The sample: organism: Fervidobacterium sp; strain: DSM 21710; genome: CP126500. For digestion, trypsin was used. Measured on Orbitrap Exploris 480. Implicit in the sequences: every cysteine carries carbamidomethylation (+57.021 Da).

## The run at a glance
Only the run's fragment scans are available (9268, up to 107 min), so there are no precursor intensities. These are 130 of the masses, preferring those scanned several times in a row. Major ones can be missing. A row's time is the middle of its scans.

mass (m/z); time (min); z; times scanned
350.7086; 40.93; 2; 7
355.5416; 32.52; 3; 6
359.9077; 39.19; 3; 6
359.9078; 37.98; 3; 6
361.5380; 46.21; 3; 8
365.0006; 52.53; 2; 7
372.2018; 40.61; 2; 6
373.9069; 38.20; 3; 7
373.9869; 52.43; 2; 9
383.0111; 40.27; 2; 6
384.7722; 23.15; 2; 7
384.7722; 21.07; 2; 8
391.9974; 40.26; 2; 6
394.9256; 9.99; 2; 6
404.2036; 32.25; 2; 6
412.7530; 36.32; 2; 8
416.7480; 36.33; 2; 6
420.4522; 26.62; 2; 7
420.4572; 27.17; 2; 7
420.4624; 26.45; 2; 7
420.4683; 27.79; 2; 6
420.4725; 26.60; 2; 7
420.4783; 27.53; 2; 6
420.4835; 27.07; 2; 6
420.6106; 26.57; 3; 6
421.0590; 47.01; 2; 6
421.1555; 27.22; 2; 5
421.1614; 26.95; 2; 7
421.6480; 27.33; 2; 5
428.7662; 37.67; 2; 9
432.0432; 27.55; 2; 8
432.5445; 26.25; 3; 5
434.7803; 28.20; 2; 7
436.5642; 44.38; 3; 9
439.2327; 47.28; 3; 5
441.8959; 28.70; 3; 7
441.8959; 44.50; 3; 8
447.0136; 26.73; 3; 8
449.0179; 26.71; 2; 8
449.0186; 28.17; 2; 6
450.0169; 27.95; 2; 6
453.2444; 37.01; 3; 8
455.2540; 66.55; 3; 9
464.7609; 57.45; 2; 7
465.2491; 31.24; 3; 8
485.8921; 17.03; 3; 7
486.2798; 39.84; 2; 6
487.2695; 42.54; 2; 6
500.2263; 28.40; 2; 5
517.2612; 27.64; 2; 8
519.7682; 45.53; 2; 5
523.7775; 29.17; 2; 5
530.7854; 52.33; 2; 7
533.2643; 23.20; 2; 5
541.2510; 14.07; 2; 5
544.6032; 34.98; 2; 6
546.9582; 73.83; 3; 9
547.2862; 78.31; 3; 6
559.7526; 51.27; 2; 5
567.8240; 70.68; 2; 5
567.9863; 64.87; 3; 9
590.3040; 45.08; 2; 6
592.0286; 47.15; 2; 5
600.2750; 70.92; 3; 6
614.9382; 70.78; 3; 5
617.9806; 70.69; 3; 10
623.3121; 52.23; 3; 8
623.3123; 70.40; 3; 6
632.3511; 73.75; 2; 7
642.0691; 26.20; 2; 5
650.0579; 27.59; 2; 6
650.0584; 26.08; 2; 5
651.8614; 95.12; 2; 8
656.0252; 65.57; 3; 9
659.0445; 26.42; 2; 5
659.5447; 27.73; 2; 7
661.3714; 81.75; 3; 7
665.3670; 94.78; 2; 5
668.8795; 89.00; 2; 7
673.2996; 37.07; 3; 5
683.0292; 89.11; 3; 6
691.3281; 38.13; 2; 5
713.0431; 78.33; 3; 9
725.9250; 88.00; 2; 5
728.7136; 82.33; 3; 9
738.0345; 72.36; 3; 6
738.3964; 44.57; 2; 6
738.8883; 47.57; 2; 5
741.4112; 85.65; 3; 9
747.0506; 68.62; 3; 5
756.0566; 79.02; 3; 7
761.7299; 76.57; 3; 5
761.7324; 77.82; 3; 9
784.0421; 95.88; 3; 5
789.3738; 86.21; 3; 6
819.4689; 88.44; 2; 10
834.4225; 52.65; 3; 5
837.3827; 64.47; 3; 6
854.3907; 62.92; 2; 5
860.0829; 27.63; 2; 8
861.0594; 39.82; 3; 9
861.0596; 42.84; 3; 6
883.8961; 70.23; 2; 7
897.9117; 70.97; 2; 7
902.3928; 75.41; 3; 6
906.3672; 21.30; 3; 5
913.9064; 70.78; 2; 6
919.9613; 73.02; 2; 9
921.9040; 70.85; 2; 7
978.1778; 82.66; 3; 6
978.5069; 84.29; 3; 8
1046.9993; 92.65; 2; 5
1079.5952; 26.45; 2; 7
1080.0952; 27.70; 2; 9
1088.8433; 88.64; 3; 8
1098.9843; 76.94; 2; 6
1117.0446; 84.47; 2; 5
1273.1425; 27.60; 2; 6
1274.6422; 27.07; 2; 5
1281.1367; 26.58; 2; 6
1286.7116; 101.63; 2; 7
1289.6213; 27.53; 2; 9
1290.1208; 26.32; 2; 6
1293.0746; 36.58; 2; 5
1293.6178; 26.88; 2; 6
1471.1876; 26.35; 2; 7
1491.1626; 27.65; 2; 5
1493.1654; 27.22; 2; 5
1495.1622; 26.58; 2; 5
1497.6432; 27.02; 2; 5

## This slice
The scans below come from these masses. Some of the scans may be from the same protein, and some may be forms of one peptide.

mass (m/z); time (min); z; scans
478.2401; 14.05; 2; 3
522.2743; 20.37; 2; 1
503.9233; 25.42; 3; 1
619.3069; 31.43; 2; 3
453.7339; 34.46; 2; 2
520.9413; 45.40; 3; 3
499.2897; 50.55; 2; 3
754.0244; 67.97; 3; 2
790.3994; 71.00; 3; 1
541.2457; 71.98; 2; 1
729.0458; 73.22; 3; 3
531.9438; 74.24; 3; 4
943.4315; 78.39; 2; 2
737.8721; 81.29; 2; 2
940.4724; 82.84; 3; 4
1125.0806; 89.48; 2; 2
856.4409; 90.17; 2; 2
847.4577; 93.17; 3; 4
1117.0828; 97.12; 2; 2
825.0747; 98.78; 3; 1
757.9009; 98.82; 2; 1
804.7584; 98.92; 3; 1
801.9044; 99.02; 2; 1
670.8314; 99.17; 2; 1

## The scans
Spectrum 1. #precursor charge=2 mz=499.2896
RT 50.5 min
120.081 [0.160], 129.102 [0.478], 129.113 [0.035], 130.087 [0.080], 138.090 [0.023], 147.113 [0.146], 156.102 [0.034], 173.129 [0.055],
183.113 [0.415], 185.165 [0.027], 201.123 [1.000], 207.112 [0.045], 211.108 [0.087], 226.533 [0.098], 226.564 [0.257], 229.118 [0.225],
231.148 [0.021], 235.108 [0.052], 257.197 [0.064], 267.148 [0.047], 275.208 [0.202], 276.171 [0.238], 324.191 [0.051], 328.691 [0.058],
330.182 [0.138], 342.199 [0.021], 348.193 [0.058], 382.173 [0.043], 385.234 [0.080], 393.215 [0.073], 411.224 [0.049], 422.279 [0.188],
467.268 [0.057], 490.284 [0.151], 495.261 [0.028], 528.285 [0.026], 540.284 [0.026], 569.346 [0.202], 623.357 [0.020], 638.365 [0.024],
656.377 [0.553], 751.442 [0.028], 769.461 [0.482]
Fragment matches: 147.113 [y1 +K], 275.208 [y2 +K], 422.279 [y3 +F], 569.346 [y4 +F], 656.377 [y5 +S], 328.691 [y5++], 769.461 [y6 +L], 385.234 [y6++], 229.118 [b2 +EV], 342.199 [b3 +L], 129.102 [y1-H2O], 130.087 [y1-NH3], 257.197 [y2-H2O], 638.365 [y5-H2O], 211.108 [b2-H2O], 324.191 [b3-H2O], 411.224 [b4-H2O], 201.123 [a2], 490.284 [p-H2O++], 207.112 [internal SF-CO], 235.108 [internal SF], 276.171 [internal FK], 330.182 [internal LSF-H2O], 348.193 [internal LSF], 495.261 [internal LSFF], 120.081 [immonium F]
Leading candidate: EVLSFFKK
ID confidence: firm

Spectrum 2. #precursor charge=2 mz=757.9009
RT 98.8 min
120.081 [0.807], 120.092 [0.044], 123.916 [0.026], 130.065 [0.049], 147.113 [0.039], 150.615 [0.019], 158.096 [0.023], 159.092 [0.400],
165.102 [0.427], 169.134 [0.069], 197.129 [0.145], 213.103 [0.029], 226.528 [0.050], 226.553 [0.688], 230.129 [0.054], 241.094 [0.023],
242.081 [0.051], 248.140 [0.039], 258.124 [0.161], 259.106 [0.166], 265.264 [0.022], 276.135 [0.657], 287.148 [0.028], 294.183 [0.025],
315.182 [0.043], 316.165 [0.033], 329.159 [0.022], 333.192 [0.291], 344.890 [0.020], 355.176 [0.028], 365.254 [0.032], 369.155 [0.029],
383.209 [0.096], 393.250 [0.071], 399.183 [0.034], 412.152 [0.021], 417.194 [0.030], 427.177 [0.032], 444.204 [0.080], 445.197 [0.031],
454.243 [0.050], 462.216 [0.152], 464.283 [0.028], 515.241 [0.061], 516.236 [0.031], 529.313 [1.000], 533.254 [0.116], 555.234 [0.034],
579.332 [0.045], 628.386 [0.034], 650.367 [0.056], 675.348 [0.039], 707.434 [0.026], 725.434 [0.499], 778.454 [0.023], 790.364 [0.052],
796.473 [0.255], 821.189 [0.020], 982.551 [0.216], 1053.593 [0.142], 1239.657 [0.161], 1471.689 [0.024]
Fragment matches: 147.113 [y1 +K], 333.192 [y2 +W], 529.313 [y4 +PV], 628.386 [y5 +V], 725.434 [y6 +P], 796.473 [y7 +A], 982.551 [y8 +W], 1053.593 [y9 +A], 1239.657 [y10 +W], 276.135 [b2 +FQ], 462.216 [b3 +W], 533.254 [b4 +A], 790.364 [b6 +WA], 315.182 [y2-H2O], 316.165 [y2-NH3], 258.124 [b2-H2O], 259.106 [b2-NH3], 444.204 [b3-H2O], 515.241 [b4-H2O], 248.140 [a2], 169.134 [internal PV-CO], 197.129 [internal PV], 294.183 [internal PVP], 329.159 [internal AWA], 355.176 [internal WAP], 383.209 [internal PVW], 393.250 [internal PVPV], 454.243 [internal WAPV], 579.332 [internal PVPVW], 120.081 [immonium F], 159.092 [immonium W]
Leading candidate: FQWAWAPVPVWK
ID confidence: firm

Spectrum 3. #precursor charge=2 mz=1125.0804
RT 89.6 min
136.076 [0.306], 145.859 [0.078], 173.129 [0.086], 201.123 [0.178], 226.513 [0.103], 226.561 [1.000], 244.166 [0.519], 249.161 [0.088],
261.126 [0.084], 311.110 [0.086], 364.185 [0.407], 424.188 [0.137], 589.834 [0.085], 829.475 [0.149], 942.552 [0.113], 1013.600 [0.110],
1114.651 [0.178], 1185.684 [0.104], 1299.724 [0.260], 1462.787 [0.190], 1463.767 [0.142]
Fragment matches: 244.166 [y2 +PK], 829.475 [y9], 942.552 [y10 +L], 1013.600 [y11 +A], 1114.651 [y12 +T], 1185.684 [y13 +A], 1299.724 [y14 +N], 1462.787 [y15 +Y], 201.123 [b2 +SL], 364.185 [b3 +Y], 173.129 [a2], 261.126 [internal IM(ox)], 424.188 [internal YIM(ox)], 136.076 [immonium Y]
Leading candidate: SLYIM(ox)YYNATALSAAGISVPK
ID confidence: firm

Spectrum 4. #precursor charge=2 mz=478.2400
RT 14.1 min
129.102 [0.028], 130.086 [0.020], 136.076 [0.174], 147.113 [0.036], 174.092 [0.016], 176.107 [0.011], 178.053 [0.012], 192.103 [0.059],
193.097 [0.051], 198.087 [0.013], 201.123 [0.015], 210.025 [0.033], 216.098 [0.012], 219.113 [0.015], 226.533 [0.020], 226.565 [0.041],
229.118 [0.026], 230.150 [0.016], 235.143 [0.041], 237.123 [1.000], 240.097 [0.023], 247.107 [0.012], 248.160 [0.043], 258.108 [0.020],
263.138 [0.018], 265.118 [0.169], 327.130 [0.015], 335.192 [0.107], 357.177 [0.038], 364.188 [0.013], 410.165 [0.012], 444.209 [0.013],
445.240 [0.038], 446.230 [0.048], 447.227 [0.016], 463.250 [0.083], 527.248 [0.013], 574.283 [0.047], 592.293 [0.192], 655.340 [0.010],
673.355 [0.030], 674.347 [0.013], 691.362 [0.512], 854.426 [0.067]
Fragment matches: 147.113 [y1 +K], 248.160 [y2 +T], 335.192 [y3 +S], 463.250 [y4 +Q], 592.293 [y5 +E], 691.362 [y6 +V], 854.426 [y7 +Y], 265.118 [b2 +TY], 364.188 [b3 +V], 129.102 [y1-H2O], 130.086 [y1-NH3], 230.150 [y2-H2O], 445.240 [y4-H2O], 574.283 [y5-H2O], 673.355 [y6-H2O], 247.107 [b2-H2O], 237.123 [a2], 198.087 [internal QS-H2O], 201.123 [internal VE-CO], 216.098 [internal QS], 229.118 [internal VE], 235.143 [internal YV-CO], 240.097 [internal EQ-H2O], 258.108 [internal EQ], 263.138 [internal YV], 357.177 [internal VEQ], 444.209 [internal VEQS], 136.076 [immonium Y]
Leading candidate: TYVEQSTK
ID confidence: firm

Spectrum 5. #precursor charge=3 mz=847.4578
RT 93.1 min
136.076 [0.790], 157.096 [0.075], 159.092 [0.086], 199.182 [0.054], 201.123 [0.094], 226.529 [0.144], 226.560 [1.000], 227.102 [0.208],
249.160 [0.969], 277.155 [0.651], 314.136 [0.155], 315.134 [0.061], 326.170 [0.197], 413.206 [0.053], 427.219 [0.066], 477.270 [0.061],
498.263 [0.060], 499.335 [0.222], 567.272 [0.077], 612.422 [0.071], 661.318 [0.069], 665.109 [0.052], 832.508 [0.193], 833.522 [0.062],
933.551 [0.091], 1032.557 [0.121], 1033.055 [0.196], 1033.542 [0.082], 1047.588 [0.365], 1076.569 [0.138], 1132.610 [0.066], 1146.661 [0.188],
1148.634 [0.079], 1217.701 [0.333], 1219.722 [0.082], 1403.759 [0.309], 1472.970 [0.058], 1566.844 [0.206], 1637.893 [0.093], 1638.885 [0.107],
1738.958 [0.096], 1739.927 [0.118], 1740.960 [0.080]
Fragment matches: 499.335 [y4], 612.422 [y5 +L], 832.508 [y7 +GY], 933.551 [y8 +T], 1047.588 [y9 +N], 1146.661 [y10 +V], 1217.701 [y11 +A], 1403.759 [y12 +W], 1566.844 [y13 +Y], 1637.893 [y14 +A], 1738.958 [y15 +T], 1032.557 [y18++ +PEV], 1132.610 [y20++ +IS], 277.155 [b2 +YL], 477.270 [b4 +IS], 249.160 [a2], 201.123 [internal IS], 227.102 [internal PE], 314.136 [internal SPE], 326.170 [internal PEV], 413.206 [internal SPEV], 427.219 [internal ISPE], 661.318 [internal PEVTAY], 136.076 [immonium Y], 159.092 [immonium W], 1033.055 [y18++ 13C], 1638.885 [y14 13C]
Leading candidate: YLISPEVTAYWAVNTGYLPVRK
ID confidence: firm

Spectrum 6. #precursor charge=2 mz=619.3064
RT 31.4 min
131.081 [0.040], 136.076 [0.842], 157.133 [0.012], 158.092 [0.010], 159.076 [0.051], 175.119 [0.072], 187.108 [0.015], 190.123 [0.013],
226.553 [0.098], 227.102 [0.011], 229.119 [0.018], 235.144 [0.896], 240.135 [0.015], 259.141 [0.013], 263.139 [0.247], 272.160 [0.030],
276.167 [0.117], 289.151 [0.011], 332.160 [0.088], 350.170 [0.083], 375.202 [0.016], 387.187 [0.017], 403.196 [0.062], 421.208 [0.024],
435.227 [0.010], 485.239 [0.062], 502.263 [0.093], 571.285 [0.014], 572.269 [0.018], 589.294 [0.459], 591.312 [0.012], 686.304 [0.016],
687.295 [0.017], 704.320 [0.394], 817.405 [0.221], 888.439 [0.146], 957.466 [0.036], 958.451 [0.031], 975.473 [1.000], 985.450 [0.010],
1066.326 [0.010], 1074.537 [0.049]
Fragment matches: 175.119 [y1 +R], 276.167 [y2 +T], 502.263 [y4 +PE], 589.294 [y5 +S], 704.320 [y6 +D], 817.405 [y7 +I], 888.439 [y8 +A], 975.473 [y9 +S], 1074.537 [y10 +V], 263.139 [b2 +YV], 350.170 [b3 +S], 421.208 [b4 +A], 158.092 [y1-NH3], 259.141 [y2-NH3], 485.239 [y4-NH3], 571.285 [y5-H2O], 572.269 [y5-NH3], 686.304 [y6-H2O], 687.295 [y6-NH3], 957.466 [y9-H2O], 958.451 [y9-NH3], 332.160 [b3-H2O], 403.196 [b4-H2O], 235.144 [a2], 131.081 [internal SA-CO], 159.076 [internal SA], 187.108 [internal VS], 227.102 [internal PE], 229.119 [internal ID], 272.160 [internal SAI], 387.187 [internal SAID], 136.076 [immonium Y]
Leading candidate: YVSAIDSPETR
ID confidence: firm

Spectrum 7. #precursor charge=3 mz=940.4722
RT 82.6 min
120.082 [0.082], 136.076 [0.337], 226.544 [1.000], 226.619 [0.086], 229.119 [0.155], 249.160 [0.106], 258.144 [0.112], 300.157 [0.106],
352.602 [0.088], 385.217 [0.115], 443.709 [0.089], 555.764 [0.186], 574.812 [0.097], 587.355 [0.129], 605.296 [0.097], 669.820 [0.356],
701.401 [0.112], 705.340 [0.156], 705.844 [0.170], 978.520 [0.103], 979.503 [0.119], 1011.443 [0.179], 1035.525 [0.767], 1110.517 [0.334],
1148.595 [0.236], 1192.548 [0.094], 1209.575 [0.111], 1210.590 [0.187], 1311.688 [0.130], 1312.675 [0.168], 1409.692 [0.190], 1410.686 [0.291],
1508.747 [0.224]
Fragment matches: 587.355 [y5], 701.401 [y6 +N], 1035.525 [y9 +GNY], 1148.595 [y10 +I], 574.812 [y10++], 1311.688 [y11 +Y], 1011.443 [b9], 1110.517 [b10 +V], 555.764 [b10++], 1209.575 [b11 +V], 605.296 [b11++], 669.820 [b12++ +E], 1409.692 [b13 +A], 705.340 [b13++], 1508.747 [b14 +V], 258.144 [y2-NH3], 1192.548 [b11-NH3], 229.119 [internal DI], 300.157 [internal VEA], 120.082 [immonium F], 136.076 [immonium Y], 705.844 [b13++ 13C], 1410.686 [b13 13C]
Leading candidate: AFNESHPDIVVEAVYIGNYNALQQK
ID confidence: good

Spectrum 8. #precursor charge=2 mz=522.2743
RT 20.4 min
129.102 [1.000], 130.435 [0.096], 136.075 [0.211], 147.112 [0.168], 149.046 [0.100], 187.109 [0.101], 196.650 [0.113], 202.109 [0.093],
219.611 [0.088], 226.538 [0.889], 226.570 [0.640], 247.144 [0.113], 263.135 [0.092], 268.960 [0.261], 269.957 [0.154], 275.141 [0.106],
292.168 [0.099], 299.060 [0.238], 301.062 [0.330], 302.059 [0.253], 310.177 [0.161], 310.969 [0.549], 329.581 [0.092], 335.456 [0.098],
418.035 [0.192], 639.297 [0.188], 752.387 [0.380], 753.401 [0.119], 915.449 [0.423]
Fragment matches: 147.112 [y1 +K], 310.177 [y2 +Y], 639.297 [y5 +AEE], 752.387 [y6 +L], 915.449 [y7 +Y], 292.168 [b2 +KY], 129.102 [y1-H2O], 275.141 [b2-NH3], 136.075 [immonium Y]
Leading candidate: KYLAEEYK
ID confidence: firm

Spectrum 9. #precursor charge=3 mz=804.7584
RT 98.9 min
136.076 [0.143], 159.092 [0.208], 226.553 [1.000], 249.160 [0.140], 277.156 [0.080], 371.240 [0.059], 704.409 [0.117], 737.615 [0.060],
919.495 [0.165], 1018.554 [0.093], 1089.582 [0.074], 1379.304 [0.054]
Compared with scan 5, the neutral mass is about 128.10 Da lighter. Recurring here: that scan's b2. Moved by the same mass: that scan's y4 to 371.240 (y3 here), y7 to 704.409 (y6 here), y9 to 919.495 (y8 here), y10 to 1018.554 (y9 here).
Fragment matches: 371.240 [y3 +PVR], 704.409 [y6 +GYL], 919.495 [y8 +NT], 1018.554 [y9 +V], 277.156 [b2 +YL], 249.160 [a2], 136.076 [immonium Y], 159.092 [immonium W]
Leading candidate: YLISPEVTAYWAVNTGYLPVR
ID confidence: good

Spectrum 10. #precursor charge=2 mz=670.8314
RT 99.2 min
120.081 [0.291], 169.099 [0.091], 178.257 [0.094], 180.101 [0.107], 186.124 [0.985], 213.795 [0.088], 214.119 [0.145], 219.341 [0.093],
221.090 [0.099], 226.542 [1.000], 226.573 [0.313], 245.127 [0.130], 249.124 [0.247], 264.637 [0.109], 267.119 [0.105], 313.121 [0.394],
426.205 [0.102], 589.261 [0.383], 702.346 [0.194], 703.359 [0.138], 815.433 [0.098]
Fragment matches: 313.121 [y2 +M(ox)F], 426.205 [y3 +I], 214.119 [b2 +NV], 249.124 [y2-CH4SO], 186.124 [a2], 589.261 [internal PFAGTD], 120.081 [immonium F]
Leading candidate: NVPFAGTDIIM(ox)F
ID confidence: fair

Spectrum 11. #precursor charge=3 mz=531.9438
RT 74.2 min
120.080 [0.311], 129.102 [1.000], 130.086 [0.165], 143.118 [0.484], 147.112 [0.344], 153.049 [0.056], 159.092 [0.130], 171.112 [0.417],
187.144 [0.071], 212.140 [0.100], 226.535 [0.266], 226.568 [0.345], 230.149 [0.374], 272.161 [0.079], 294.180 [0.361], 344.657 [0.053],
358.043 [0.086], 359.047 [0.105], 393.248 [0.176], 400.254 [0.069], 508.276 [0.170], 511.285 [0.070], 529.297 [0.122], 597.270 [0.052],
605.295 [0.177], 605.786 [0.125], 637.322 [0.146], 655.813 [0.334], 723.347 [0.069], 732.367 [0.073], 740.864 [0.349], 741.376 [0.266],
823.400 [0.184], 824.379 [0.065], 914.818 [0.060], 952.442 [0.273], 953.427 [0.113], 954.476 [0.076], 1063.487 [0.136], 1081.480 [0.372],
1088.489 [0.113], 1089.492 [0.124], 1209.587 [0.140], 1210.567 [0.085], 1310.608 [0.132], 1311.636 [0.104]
Fragment matches: 147.112 [y1 +K], 294.180 [y2 +F], 393.248 [y3 +V], 508.276 [y4 +D], 637.322 [y5 +E], 823.400 [y6 +W], 952.442 [y7 +E], 1081.480 [y8 +E], 1209.587 [y9 +K], 605.295 [y9++], 1310.608 [y10 +T], 655.813 [y10++], 740.864 [y12++ +GI], 171.112 [b2 +IG], 129.102 [y1-H2O], 130.086 [y1-NH3], 1063.487 [y8-H2O], 732.367 [y12-NH3++], 143.118 [a2], 212.140 [internal TK-H2O], 230.149 [internal TK], 272.161 [internal GIT], 400.254 [internal GITK], 120.080 [immonium F], 159.092 [immonium W]
Leading candidate: IGITKEEWEDVFK
ID confidence: firm

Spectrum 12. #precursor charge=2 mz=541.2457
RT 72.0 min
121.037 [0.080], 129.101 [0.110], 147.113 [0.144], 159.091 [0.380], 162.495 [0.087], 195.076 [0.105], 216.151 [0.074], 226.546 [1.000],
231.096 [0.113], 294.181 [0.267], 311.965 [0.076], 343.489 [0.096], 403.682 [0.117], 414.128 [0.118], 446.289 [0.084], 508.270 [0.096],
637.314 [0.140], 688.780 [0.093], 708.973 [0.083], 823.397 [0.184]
Against scan 11, the neutral mass is about 512.33 Da lighter. The peaks in common include that scan's y1, y2, y4, y5 and y6.
Fragment matches: 147.113 [y1 +K], 294.181 [y2 +F], 508.270 [y4 +DV], 637.314 [y5 +E], 823.397 [y6 +W], 129.101 [y1-H2O], 231.096 [a2], 159.091 [immonium W]
Leading candidate: EEWEDVFK
ID confidence: good

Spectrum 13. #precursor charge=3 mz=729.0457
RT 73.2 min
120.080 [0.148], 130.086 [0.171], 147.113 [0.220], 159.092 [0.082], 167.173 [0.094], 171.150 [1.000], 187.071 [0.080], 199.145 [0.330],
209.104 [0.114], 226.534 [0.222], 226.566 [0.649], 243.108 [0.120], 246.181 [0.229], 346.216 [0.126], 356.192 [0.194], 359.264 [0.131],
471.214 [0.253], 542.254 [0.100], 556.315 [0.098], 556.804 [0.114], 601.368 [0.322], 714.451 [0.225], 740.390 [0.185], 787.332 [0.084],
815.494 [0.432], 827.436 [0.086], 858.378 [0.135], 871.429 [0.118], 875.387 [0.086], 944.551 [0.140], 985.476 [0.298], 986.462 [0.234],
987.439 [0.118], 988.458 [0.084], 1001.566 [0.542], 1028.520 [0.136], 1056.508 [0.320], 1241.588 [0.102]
Fragment matches: 147.113 [y1 +K], 246.181 [y2 +V], 359.264 [y3 +I], 601.368 [y5 +NQ], 714.451 [y6 +L], 815.494 [y7 +T], 944.551 [y8 +E], 1001.566 [y9 +G], 199.145 [b2 +VV], 346.216 [b3 +F], 740.390 [b6 +WHA], 871.429 [b7 +M], 985.476 [b9 +GG], 1056.508 [b10 +A], 1241.588 [b12 +QG], 130.086 [y1-NH3], 556.315 [y10-H2O++], 556.804 [y10-NH3++], 171.150 [a2], 1028.520 [a10], 187.071 [internal GE], 209.104 [internal HA], 243.108 [internal NQ], 356.192 [internal LNQ], 471.214 [internal FWH], 542.254 [internal FWHA], 120.080 [immonium F], 159.092 [immonium W]
Leading candidate: VVFWHAMGGAQGETLNQIVK
ID confidence: firm

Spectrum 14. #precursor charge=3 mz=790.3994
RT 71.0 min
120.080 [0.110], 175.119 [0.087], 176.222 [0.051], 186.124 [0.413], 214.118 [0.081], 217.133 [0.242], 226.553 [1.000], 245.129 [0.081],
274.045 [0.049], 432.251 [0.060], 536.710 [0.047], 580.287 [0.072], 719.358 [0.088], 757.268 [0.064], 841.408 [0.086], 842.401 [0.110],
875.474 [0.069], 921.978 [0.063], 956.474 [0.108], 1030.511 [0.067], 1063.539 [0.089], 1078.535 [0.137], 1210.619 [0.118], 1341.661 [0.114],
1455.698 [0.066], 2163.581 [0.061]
Fragment matches: 175.119 [y1 +R], 432.251 [y3 +EK], 1063.539 [y9], 1210.619 [y10 +F], 1341.661 [y11 +M], 956.474 [y17++], 1078.535 [y19++ +PF], 214.118 [b2 +NV], 719.358 [y12-NH3++], 186.124 [a2], 217.133 [internal PF-CO], 245.129 [internal PF], 120.080 [immonium F]
Leading candidate: NVPFAGTDIIMFSTAKEDEKR
ID confidence: good

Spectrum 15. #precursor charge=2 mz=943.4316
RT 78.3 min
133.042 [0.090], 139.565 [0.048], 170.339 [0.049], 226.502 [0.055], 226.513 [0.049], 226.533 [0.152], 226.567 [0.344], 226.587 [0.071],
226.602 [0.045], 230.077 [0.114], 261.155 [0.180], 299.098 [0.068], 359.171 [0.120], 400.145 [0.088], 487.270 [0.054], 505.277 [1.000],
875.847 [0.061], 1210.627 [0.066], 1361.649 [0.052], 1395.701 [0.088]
Fragment matches: 261.155 [y2 +NK], 505.277 [y4 +PF], 1395.701 [y12], 230.077 [b2 +DN], 487.270 [y4-H2O], 359.171 [internal PFN], 133.042 [immonium C(cam)]
Leading candidate: DNCTWGNTVYAVPFNK
ID confidence: good

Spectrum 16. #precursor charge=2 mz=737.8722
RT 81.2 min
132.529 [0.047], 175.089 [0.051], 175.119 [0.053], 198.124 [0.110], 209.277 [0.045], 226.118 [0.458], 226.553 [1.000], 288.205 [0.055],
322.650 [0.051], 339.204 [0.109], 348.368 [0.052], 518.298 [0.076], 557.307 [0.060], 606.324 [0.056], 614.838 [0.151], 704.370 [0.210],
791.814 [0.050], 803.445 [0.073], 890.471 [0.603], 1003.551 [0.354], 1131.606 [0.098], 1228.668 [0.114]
Fragment matches: 175.119 [y1 +R], 288.205 [y2 +I], 518.298 [y4 +TE], 704.370 [y5 +W], 803.445 [y6 +V], 890.471 [y7 +S], 1003.551 [y8 +L], 1131.606 [y9 +Q], 1228.668 [y10 +P], 614.838 [y10++], 557.307 [y9-H2O++], 606.324 [y10-NH3++], 198.124 [internal PQ-CO], 226.118 [internal PQ], 339.204 [internal PQL]
Leading candidate: MDPQLSVWTEIR
ID confidence: firm

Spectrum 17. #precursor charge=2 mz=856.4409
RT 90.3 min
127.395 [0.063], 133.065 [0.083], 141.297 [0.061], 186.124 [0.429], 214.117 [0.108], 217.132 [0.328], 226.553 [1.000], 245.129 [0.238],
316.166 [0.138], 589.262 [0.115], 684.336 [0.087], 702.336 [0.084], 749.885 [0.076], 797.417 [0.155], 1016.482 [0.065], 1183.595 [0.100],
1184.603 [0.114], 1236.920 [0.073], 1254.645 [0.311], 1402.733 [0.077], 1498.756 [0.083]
Relative to scan 14, the neutral mass is about 657.31 Da lighter. Shared peaks include that scan's b2. Shifted by that mass, divided by the ion's charge: scan 14's y11 to 684.336 (y6 here), y19++ to 749.885 (y14++ here).
Fragment matches: 684.336 [y6], 797.417 [y7 +I], 1183.595 [y11], 1254.645 [y12 +A], 1498.756 [y14 +PF], 749.885 [y14++], 214.117 [b2 +NV], 186.124 [a2], 316.166 [internal PFA], 589.262 [internal PFAGTD], 1184.603 [y11 13C]
Leading candidate: NVPFAGTDIIMFSTAK
ID confidence: good

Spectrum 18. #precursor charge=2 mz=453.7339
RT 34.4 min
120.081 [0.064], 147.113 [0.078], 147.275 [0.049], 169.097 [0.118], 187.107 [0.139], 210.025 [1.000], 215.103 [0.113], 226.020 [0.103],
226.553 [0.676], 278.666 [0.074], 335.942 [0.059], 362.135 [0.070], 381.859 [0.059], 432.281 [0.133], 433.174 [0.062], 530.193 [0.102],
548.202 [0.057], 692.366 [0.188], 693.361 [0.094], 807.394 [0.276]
Fragment matches: 147.113 [y1 +K], 432.281 [y4 +TAI], 692.366 [y6 +ME], 807.394 [y7 +D], 215.103 [b2 +VD], 187.107 [a2], 433.174 [internal META]
Leading candidate: VDMETAIK
ID confidence: firm

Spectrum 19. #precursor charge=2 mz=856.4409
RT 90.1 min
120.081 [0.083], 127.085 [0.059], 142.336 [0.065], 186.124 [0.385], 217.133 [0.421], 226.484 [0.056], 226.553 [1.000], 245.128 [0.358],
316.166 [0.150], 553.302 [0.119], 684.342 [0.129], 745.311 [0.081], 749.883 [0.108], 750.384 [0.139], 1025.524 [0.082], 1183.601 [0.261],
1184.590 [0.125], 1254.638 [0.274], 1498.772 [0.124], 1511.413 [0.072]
Same precursor as scan 17 and at about the same time. Recurring here: scan 17's y6, y11, y12, y14 and y14++.
Fragment matches: 553.302 [y5], 684.342 [y6 +M], 1025.524 [y9 +DII], 1183.601 [y11 +GT], 1254.638 [y12 +A], 1498.772 [y14 +PF], 749.883 [y14++], 186.124 [a2], 316.166 [internal PFA], 120.081 [immonium F], 750.384 [y14++ 13C]
Leading candidate: NVPFAGTDIIMFSTAK
ID confidence: good

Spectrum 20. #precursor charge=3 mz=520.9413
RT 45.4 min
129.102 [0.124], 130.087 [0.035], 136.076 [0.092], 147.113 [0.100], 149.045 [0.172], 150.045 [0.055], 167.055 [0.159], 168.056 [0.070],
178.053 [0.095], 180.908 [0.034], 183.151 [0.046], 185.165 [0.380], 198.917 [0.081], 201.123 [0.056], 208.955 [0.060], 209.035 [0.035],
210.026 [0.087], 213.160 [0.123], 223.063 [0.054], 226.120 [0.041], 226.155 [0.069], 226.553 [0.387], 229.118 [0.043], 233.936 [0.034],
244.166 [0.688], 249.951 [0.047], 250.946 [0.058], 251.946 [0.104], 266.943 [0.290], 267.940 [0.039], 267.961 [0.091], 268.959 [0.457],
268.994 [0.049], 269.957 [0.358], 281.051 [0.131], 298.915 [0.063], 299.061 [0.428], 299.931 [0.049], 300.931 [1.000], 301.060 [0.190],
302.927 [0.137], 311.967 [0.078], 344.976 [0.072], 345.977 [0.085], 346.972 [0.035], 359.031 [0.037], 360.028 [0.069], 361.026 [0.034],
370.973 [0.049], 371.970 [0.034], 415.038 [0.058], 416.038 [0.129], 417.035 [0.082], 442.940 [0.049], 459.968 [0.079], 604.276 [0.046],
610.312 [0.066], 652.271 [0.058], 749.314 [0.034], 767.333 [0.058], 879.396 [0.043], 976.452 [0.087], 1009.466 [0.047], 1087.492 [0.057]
Fragment matches: 147.113 [y1 +K], 244.166 [y2 +P], 604.276 [y5 +MND], 767.333 [y6 +Y], 610.312 [y10++], 213.160 [b2 +IV], 129.102 [y1-H2O], 130.087 [y1-NH3], 226.155 [y2-H2O], 185.165 [a2], 136.076 [immonium Y]
Leading candidate: IVEPLNKYMNDPK
ID confidence: firm

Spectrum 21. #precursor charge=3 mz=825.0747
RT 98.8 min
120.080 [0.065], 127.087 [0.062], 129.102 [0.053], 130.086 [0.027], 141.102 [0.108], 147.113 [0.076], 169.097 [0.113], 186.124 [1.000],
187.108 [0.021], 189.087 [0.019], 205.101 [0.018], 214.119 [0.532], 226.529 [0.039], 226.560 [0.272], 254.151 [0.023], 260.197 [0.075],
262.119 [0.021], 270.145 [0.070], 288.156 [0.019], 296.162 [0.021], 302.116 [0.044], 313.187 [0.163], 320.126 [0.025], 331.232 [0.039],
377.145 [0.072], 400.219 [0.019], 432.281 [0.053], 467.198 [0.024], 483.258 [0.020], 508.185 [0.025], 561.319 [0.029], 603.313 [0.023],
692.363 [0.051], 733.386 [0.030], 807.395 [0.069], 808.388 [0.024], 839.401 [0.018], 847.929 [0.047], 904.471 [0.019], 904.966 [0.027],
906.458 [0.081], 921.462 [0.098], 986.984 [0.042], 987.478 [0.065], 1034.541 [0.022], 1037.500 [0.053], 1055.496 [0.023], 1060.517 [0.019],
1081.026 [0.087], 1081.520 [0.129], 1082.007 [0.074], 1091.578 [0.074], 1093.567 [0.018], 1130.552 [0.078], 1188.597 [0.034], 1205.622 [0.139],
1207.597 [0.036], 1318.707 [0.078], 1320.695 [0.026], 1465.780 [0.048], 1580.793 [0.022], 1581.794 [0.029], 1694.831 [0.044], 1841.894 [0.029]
Relative to scan 18, the neutral mass is about 1566.75 Da heavier. Recurring here: that scan's y1, y4, y6 and y7.
Fragment matches: 147.113 [y1 +K], 260.197 [y2 +I], 331.232 [y3 +A], 432.281 [y4 +T], 561.319 [y5 +E], 692.363 [y6 +M], 807.395 [y7 +D], 906.458 [y8 +V], 1034.541 [y9 +K], 1091.578 [y10 +G], 1205.622 [y11 +N], 603.313 [y11++], 1318.707 [y12 +I], 1465.780 [y13 +F], 733.386 [y13++], 1580.793 [y14 +D], 1694.831 [y15 +N], 847.929 [y15++], 1841.894 [y16 +F], 921.462 [y16++], 986.984 [y17++ +M], 1037.500 [y18++ +T], 1081.026 [y19++ +S], 1130.552 [y20++ +V], 214.119 [b2 +NV], 313.187 [b3 +V], 400.219 [b4 +S], 129.102 [y1-H2O], 130.086 [y1-NH3], 1188.597 [y11-NH3], 839.401 [y15-NH3++], 296.162 [b3-NH3], 483.258 [b5-H2O], 186.124 [a2], 169.097 [internal VS-H2O], 187.108 [internal VS], 189.087 [internal ST], 262.119 [internal FN], 270.145 [internal VST-H2O], 288.156 [internal VST], 302.116 [internal STM-H2O], 320.126 [internal STM], 377.145 [internal FND], 467.198 [internal STMF], 508.185 [internal MFND], 120.080 [immonium F], 987.478 [y17++ 13C], 1081.520 [y19++ 13C], 1581.794 [y14 13C]
Leading candidate: NVVSTMFNDFINGKVDMETAIK
ID confidence: firm

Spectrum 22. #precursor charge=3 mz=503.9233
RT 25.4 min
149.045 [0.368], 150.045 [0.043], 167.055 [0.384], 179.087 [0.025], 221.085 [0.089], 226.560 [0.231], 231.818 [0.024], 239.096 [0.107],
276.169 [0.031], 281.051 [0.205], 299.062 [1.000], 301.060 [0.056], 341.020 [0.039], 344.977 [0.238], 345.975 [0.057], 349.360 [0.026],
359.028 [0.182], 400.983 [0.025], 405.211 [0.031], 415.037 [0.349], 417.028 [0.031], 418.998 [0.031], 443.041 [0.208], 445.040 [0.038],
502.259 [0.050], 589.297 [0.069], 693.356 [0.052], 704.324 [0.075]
Against scan 6, this peptide measures about 272.15 Da heavier. Shared peaks include that scan's y2, y4, y5 and y6. Shifted by that mass: scan 6's b4 to 693.356 (b7 here).
Fragment matches: 276.169 [y2 +TR], 405.211 [y3 +E], 502.259 [y4 +P], 589.297 [y5 +S], 704.324 [y6 +D], 693.356 [b7]
Leading candidate: SGKYVSAIDSPETR
ID confidence: good

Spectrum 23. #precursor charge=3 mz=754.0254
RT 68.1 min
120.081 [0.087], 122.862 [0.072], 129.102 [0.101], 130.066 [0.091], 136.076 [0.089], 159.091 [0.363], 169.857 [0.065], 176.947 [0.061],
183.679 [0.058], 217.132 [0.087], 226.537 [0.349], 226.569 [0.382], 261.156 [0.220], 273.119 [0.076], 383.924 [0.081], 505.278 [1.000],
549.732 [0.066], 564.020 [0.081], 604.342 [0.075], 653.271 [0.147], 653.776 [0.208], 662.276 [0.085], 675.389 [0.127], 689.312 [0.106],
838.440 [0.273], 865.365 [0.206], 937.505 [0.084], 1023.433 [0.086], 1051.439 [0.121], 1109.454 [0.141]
Fragment matches: 261.156 [y2 +NK], 505.278 [y4 +PF], 604.342 [y5 +V], 675.389 [y6 +A], 838.440 [y7 +Y], 937.505 [y8 +V], 865.365 [b7], 1051.439 [b8 +W], 662.276 [b11++ +GNT], 129.102 [y1-H2O], 653.271 [b11-H2O++], 653.776 [b11-NH3++], 273.119 [internal GNT], 120.081 [immonium F], 136.076 [immonium Y], 159.091 [immonium W]
Leading candidate: AFRDNCTWGNTVYAVPFNK
ID confidence: good

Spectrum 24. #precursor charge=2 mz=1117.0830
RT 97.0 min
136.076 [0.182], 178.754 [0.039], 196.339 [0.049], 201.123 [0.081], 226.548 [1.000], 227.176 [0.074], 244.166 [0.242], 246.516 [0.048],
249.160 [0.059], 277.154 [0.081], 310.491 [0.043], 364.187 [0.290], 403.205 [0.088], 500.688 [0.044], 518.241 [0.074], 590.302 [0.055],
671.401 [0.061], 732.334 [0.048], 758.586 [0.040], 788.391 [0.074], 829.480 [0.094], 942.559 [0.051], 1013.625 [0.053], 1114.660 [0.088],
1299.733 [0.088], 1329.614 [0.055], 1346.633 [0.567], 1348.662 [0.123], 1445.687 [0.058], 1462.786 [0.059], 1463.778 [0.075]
Relative to scan 3, this peptide measures about 15.99 Da lighter. Recurring here: scan 3's b2, b3, y2, y9, y10, y12, y14 and y15.
Fragment matches: 244.166 [y2 +PK], 671.401 [y7], 829.480 [y9 +SA], 942.559 [y10 +L], 1114.660 [y12 +TA], 1299.733 [y14 +NA], 1462.786 [y15 +Y], 201.123 [b2 +SL], 364.187 [b3 +Y], 590.302 [b5-H2O], 136.076 [immonium Y], 1463.778 [y15 13C]
Leading candidate: SLYIMYYNATALSAAGISVPK
ID confidence: good

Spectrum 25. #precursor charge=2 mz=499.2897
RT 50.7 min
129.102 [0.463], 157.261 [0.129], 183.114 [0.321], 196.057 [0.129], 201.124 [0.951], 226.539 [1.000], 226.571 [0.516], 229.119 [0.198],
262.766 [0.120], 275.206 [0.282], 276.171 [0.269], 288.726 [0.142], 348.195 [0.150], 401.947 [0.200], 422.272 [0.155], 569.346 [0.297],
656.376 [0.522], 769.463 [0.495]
The same precursor as scan 1 and at about the same time. Shared peaks include that scan's b2, y2, y3, y4, y5 and y6.
Fragment matches: 275.206 [y2 +KK], 422.272 [y3 +F], 569.346 [y4 +F], 656.376 [y5 +S], 769.463 [y6 +L], 229.119 [b2 +EV], 129.102 [y1-H2O], 201.124 [a2], 276.171 [internal FK]
Leading candidate: EVLSFFKK
ID confidence: firm

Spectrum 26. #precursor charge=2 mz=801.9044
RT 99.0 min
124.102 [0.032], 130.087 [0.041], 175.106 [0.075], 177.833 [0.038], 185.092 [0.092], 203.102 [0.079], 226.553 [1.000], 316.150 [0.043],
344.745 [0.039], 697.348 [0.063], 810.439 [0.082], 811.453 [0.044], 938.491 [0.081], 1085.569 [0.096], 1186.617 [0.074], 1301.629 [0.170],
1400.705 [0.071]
Fragment matches: 697.348 [y5], 810.439 [y6 +I], 938.491 [y7 +Q], 1085.569 [y8 +F], 1186.617 [y9 +T], 1301.629 [y10 +D], 1400.705 [y11 +V], 203.102 [b2 +TT], 185.092 [b2-H2O], 175.106 [a2], 316.150 [internal TVD]
Leading candidate: TTVDTFQIFLMMR
ID confidence: firm

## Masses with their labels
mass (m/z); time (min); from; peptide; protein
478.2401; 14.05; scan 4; TYVEQSTK; Sugar ABC transporter substrate-binding protein (A0A172T2I4)
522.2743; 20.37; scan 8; KYLAEEYK; Sugar ABC transporter substrate-binding protein (A0A172T2I4)
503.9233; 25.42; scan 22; SGKYVSAIDSPETR; Sugar ABC transporter substrate-binding protein (A0A172T2I4)
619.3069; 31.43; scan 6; YVSAIDSPETR; Sugar ABC transporter substrate-binding protein (A0A172T2I4)
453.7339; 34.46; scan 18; VDMETAIK; Sugar ABC transporter substrate-binding protein (A0A172T2I4)
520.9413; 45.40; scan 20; IVEPLNKYMNDPK; Sugar ABC transporter substrate-binding protein (A0A172T2I4)
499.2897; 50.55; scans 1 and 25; EVLSFFKK; Sugar ABC transporter substrate-binding protein (A0A172T2I4)
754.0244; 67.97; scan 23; AFRDNCTWGNTVYAVPFNK; Sugar ABC transporter substrate-binding protein (A0A172T2I4)
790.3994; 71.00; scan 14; NVPFAGTDIIMFSTAKEDEKR; Sugar ABC transporter substrate-binding protein (A0A172T2I4)
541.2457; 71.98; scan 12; EEWEDVFK; Sugar ABC transporter substrate-binding protein (A0A172T2I4)
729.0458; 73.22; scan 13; VVFWHAMGGAQGETLNQIVK; Sugar ABC transporter substrate-binding protein (A0A172T2I4)
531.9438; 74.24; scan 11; IGITKEEWEDVFK; Sugar ABC transporter substrate-binding protein (A0A172T2I4)
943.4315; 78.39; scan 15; DNCTWGNTVYAVPFNK; Sugar ABC transporter substrate-binding protein (A0A172T2I4)
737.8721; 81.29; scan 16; MDPQLSVWTEIR; Sugar ABC transporter substrate-binding protein (A0A172T2I4)
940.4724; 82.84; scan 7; AFNESHPDIVVEAVYIGNYNALQQK; a variant or close relative of Sugar ABC transporter substrate-binding protein (A0A172T2I4)
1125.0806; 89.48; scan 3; SLYIM(ox)YYNATALSAAGISVPK; a variant or close relative of Sugar ABC transporter substrate-binding protein (A0A172T2I4)
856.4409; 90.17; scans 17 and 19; NVPFAGTDIIMFSTAK; Sugar ABC transporter substrate-binding protein (A0A172T2I4)
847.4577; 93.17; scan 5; YLISPEVTAYWAVNTGYLPVRK; a variant or close relative of Sugar ABC transporter substrate-binding protein (A0A172T2I4)
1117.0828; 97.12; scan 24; SLYIMYYNATALSAAGISVPK; a variant or close relative of Sugar ABC transporter substrate-binding protein (A0A172T2I4)
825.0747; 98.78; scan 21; NVVSTMFNDFINGKVDMETAIK; Sugar ABC transporter substrate-binding protein (A0A172T2I4)
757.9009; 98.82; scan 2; FQWAWAPVPVWK; Sugar ABC transporter substrate-binding protein (A0A172T2I4)
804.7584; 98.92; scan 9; YLISPEVTAYWAVNTGYLPVR; Sugar ABC transporter substrate-binding protein (A0A172T2I4)
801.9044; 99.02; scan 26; TTVDTFQIFLMMR; Sugar ABC transporter substrate-binding protein (A0A172T2I4)
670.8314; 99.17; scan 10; NVPFAGTDIIM(ox)F (uncertain); Sugar ABC transporter substrate-binding protein (A0A172T2I4), if the peptide is right

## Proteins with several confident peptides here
- Scans 1, 2, 3, 4, 5, 6, 7, 8, 9, 11, 12, 13, 14, 15, 16, 17, 18, 19, 20, 21, 22, 23, 24, 25 and 26: 22 peptides of Sugar ABC transporter substrate-binding protein (JM64_03595, A0A172T2I4, Fervidobacterium pennivorans) or of its close relatives. Scan 10 may belong here too.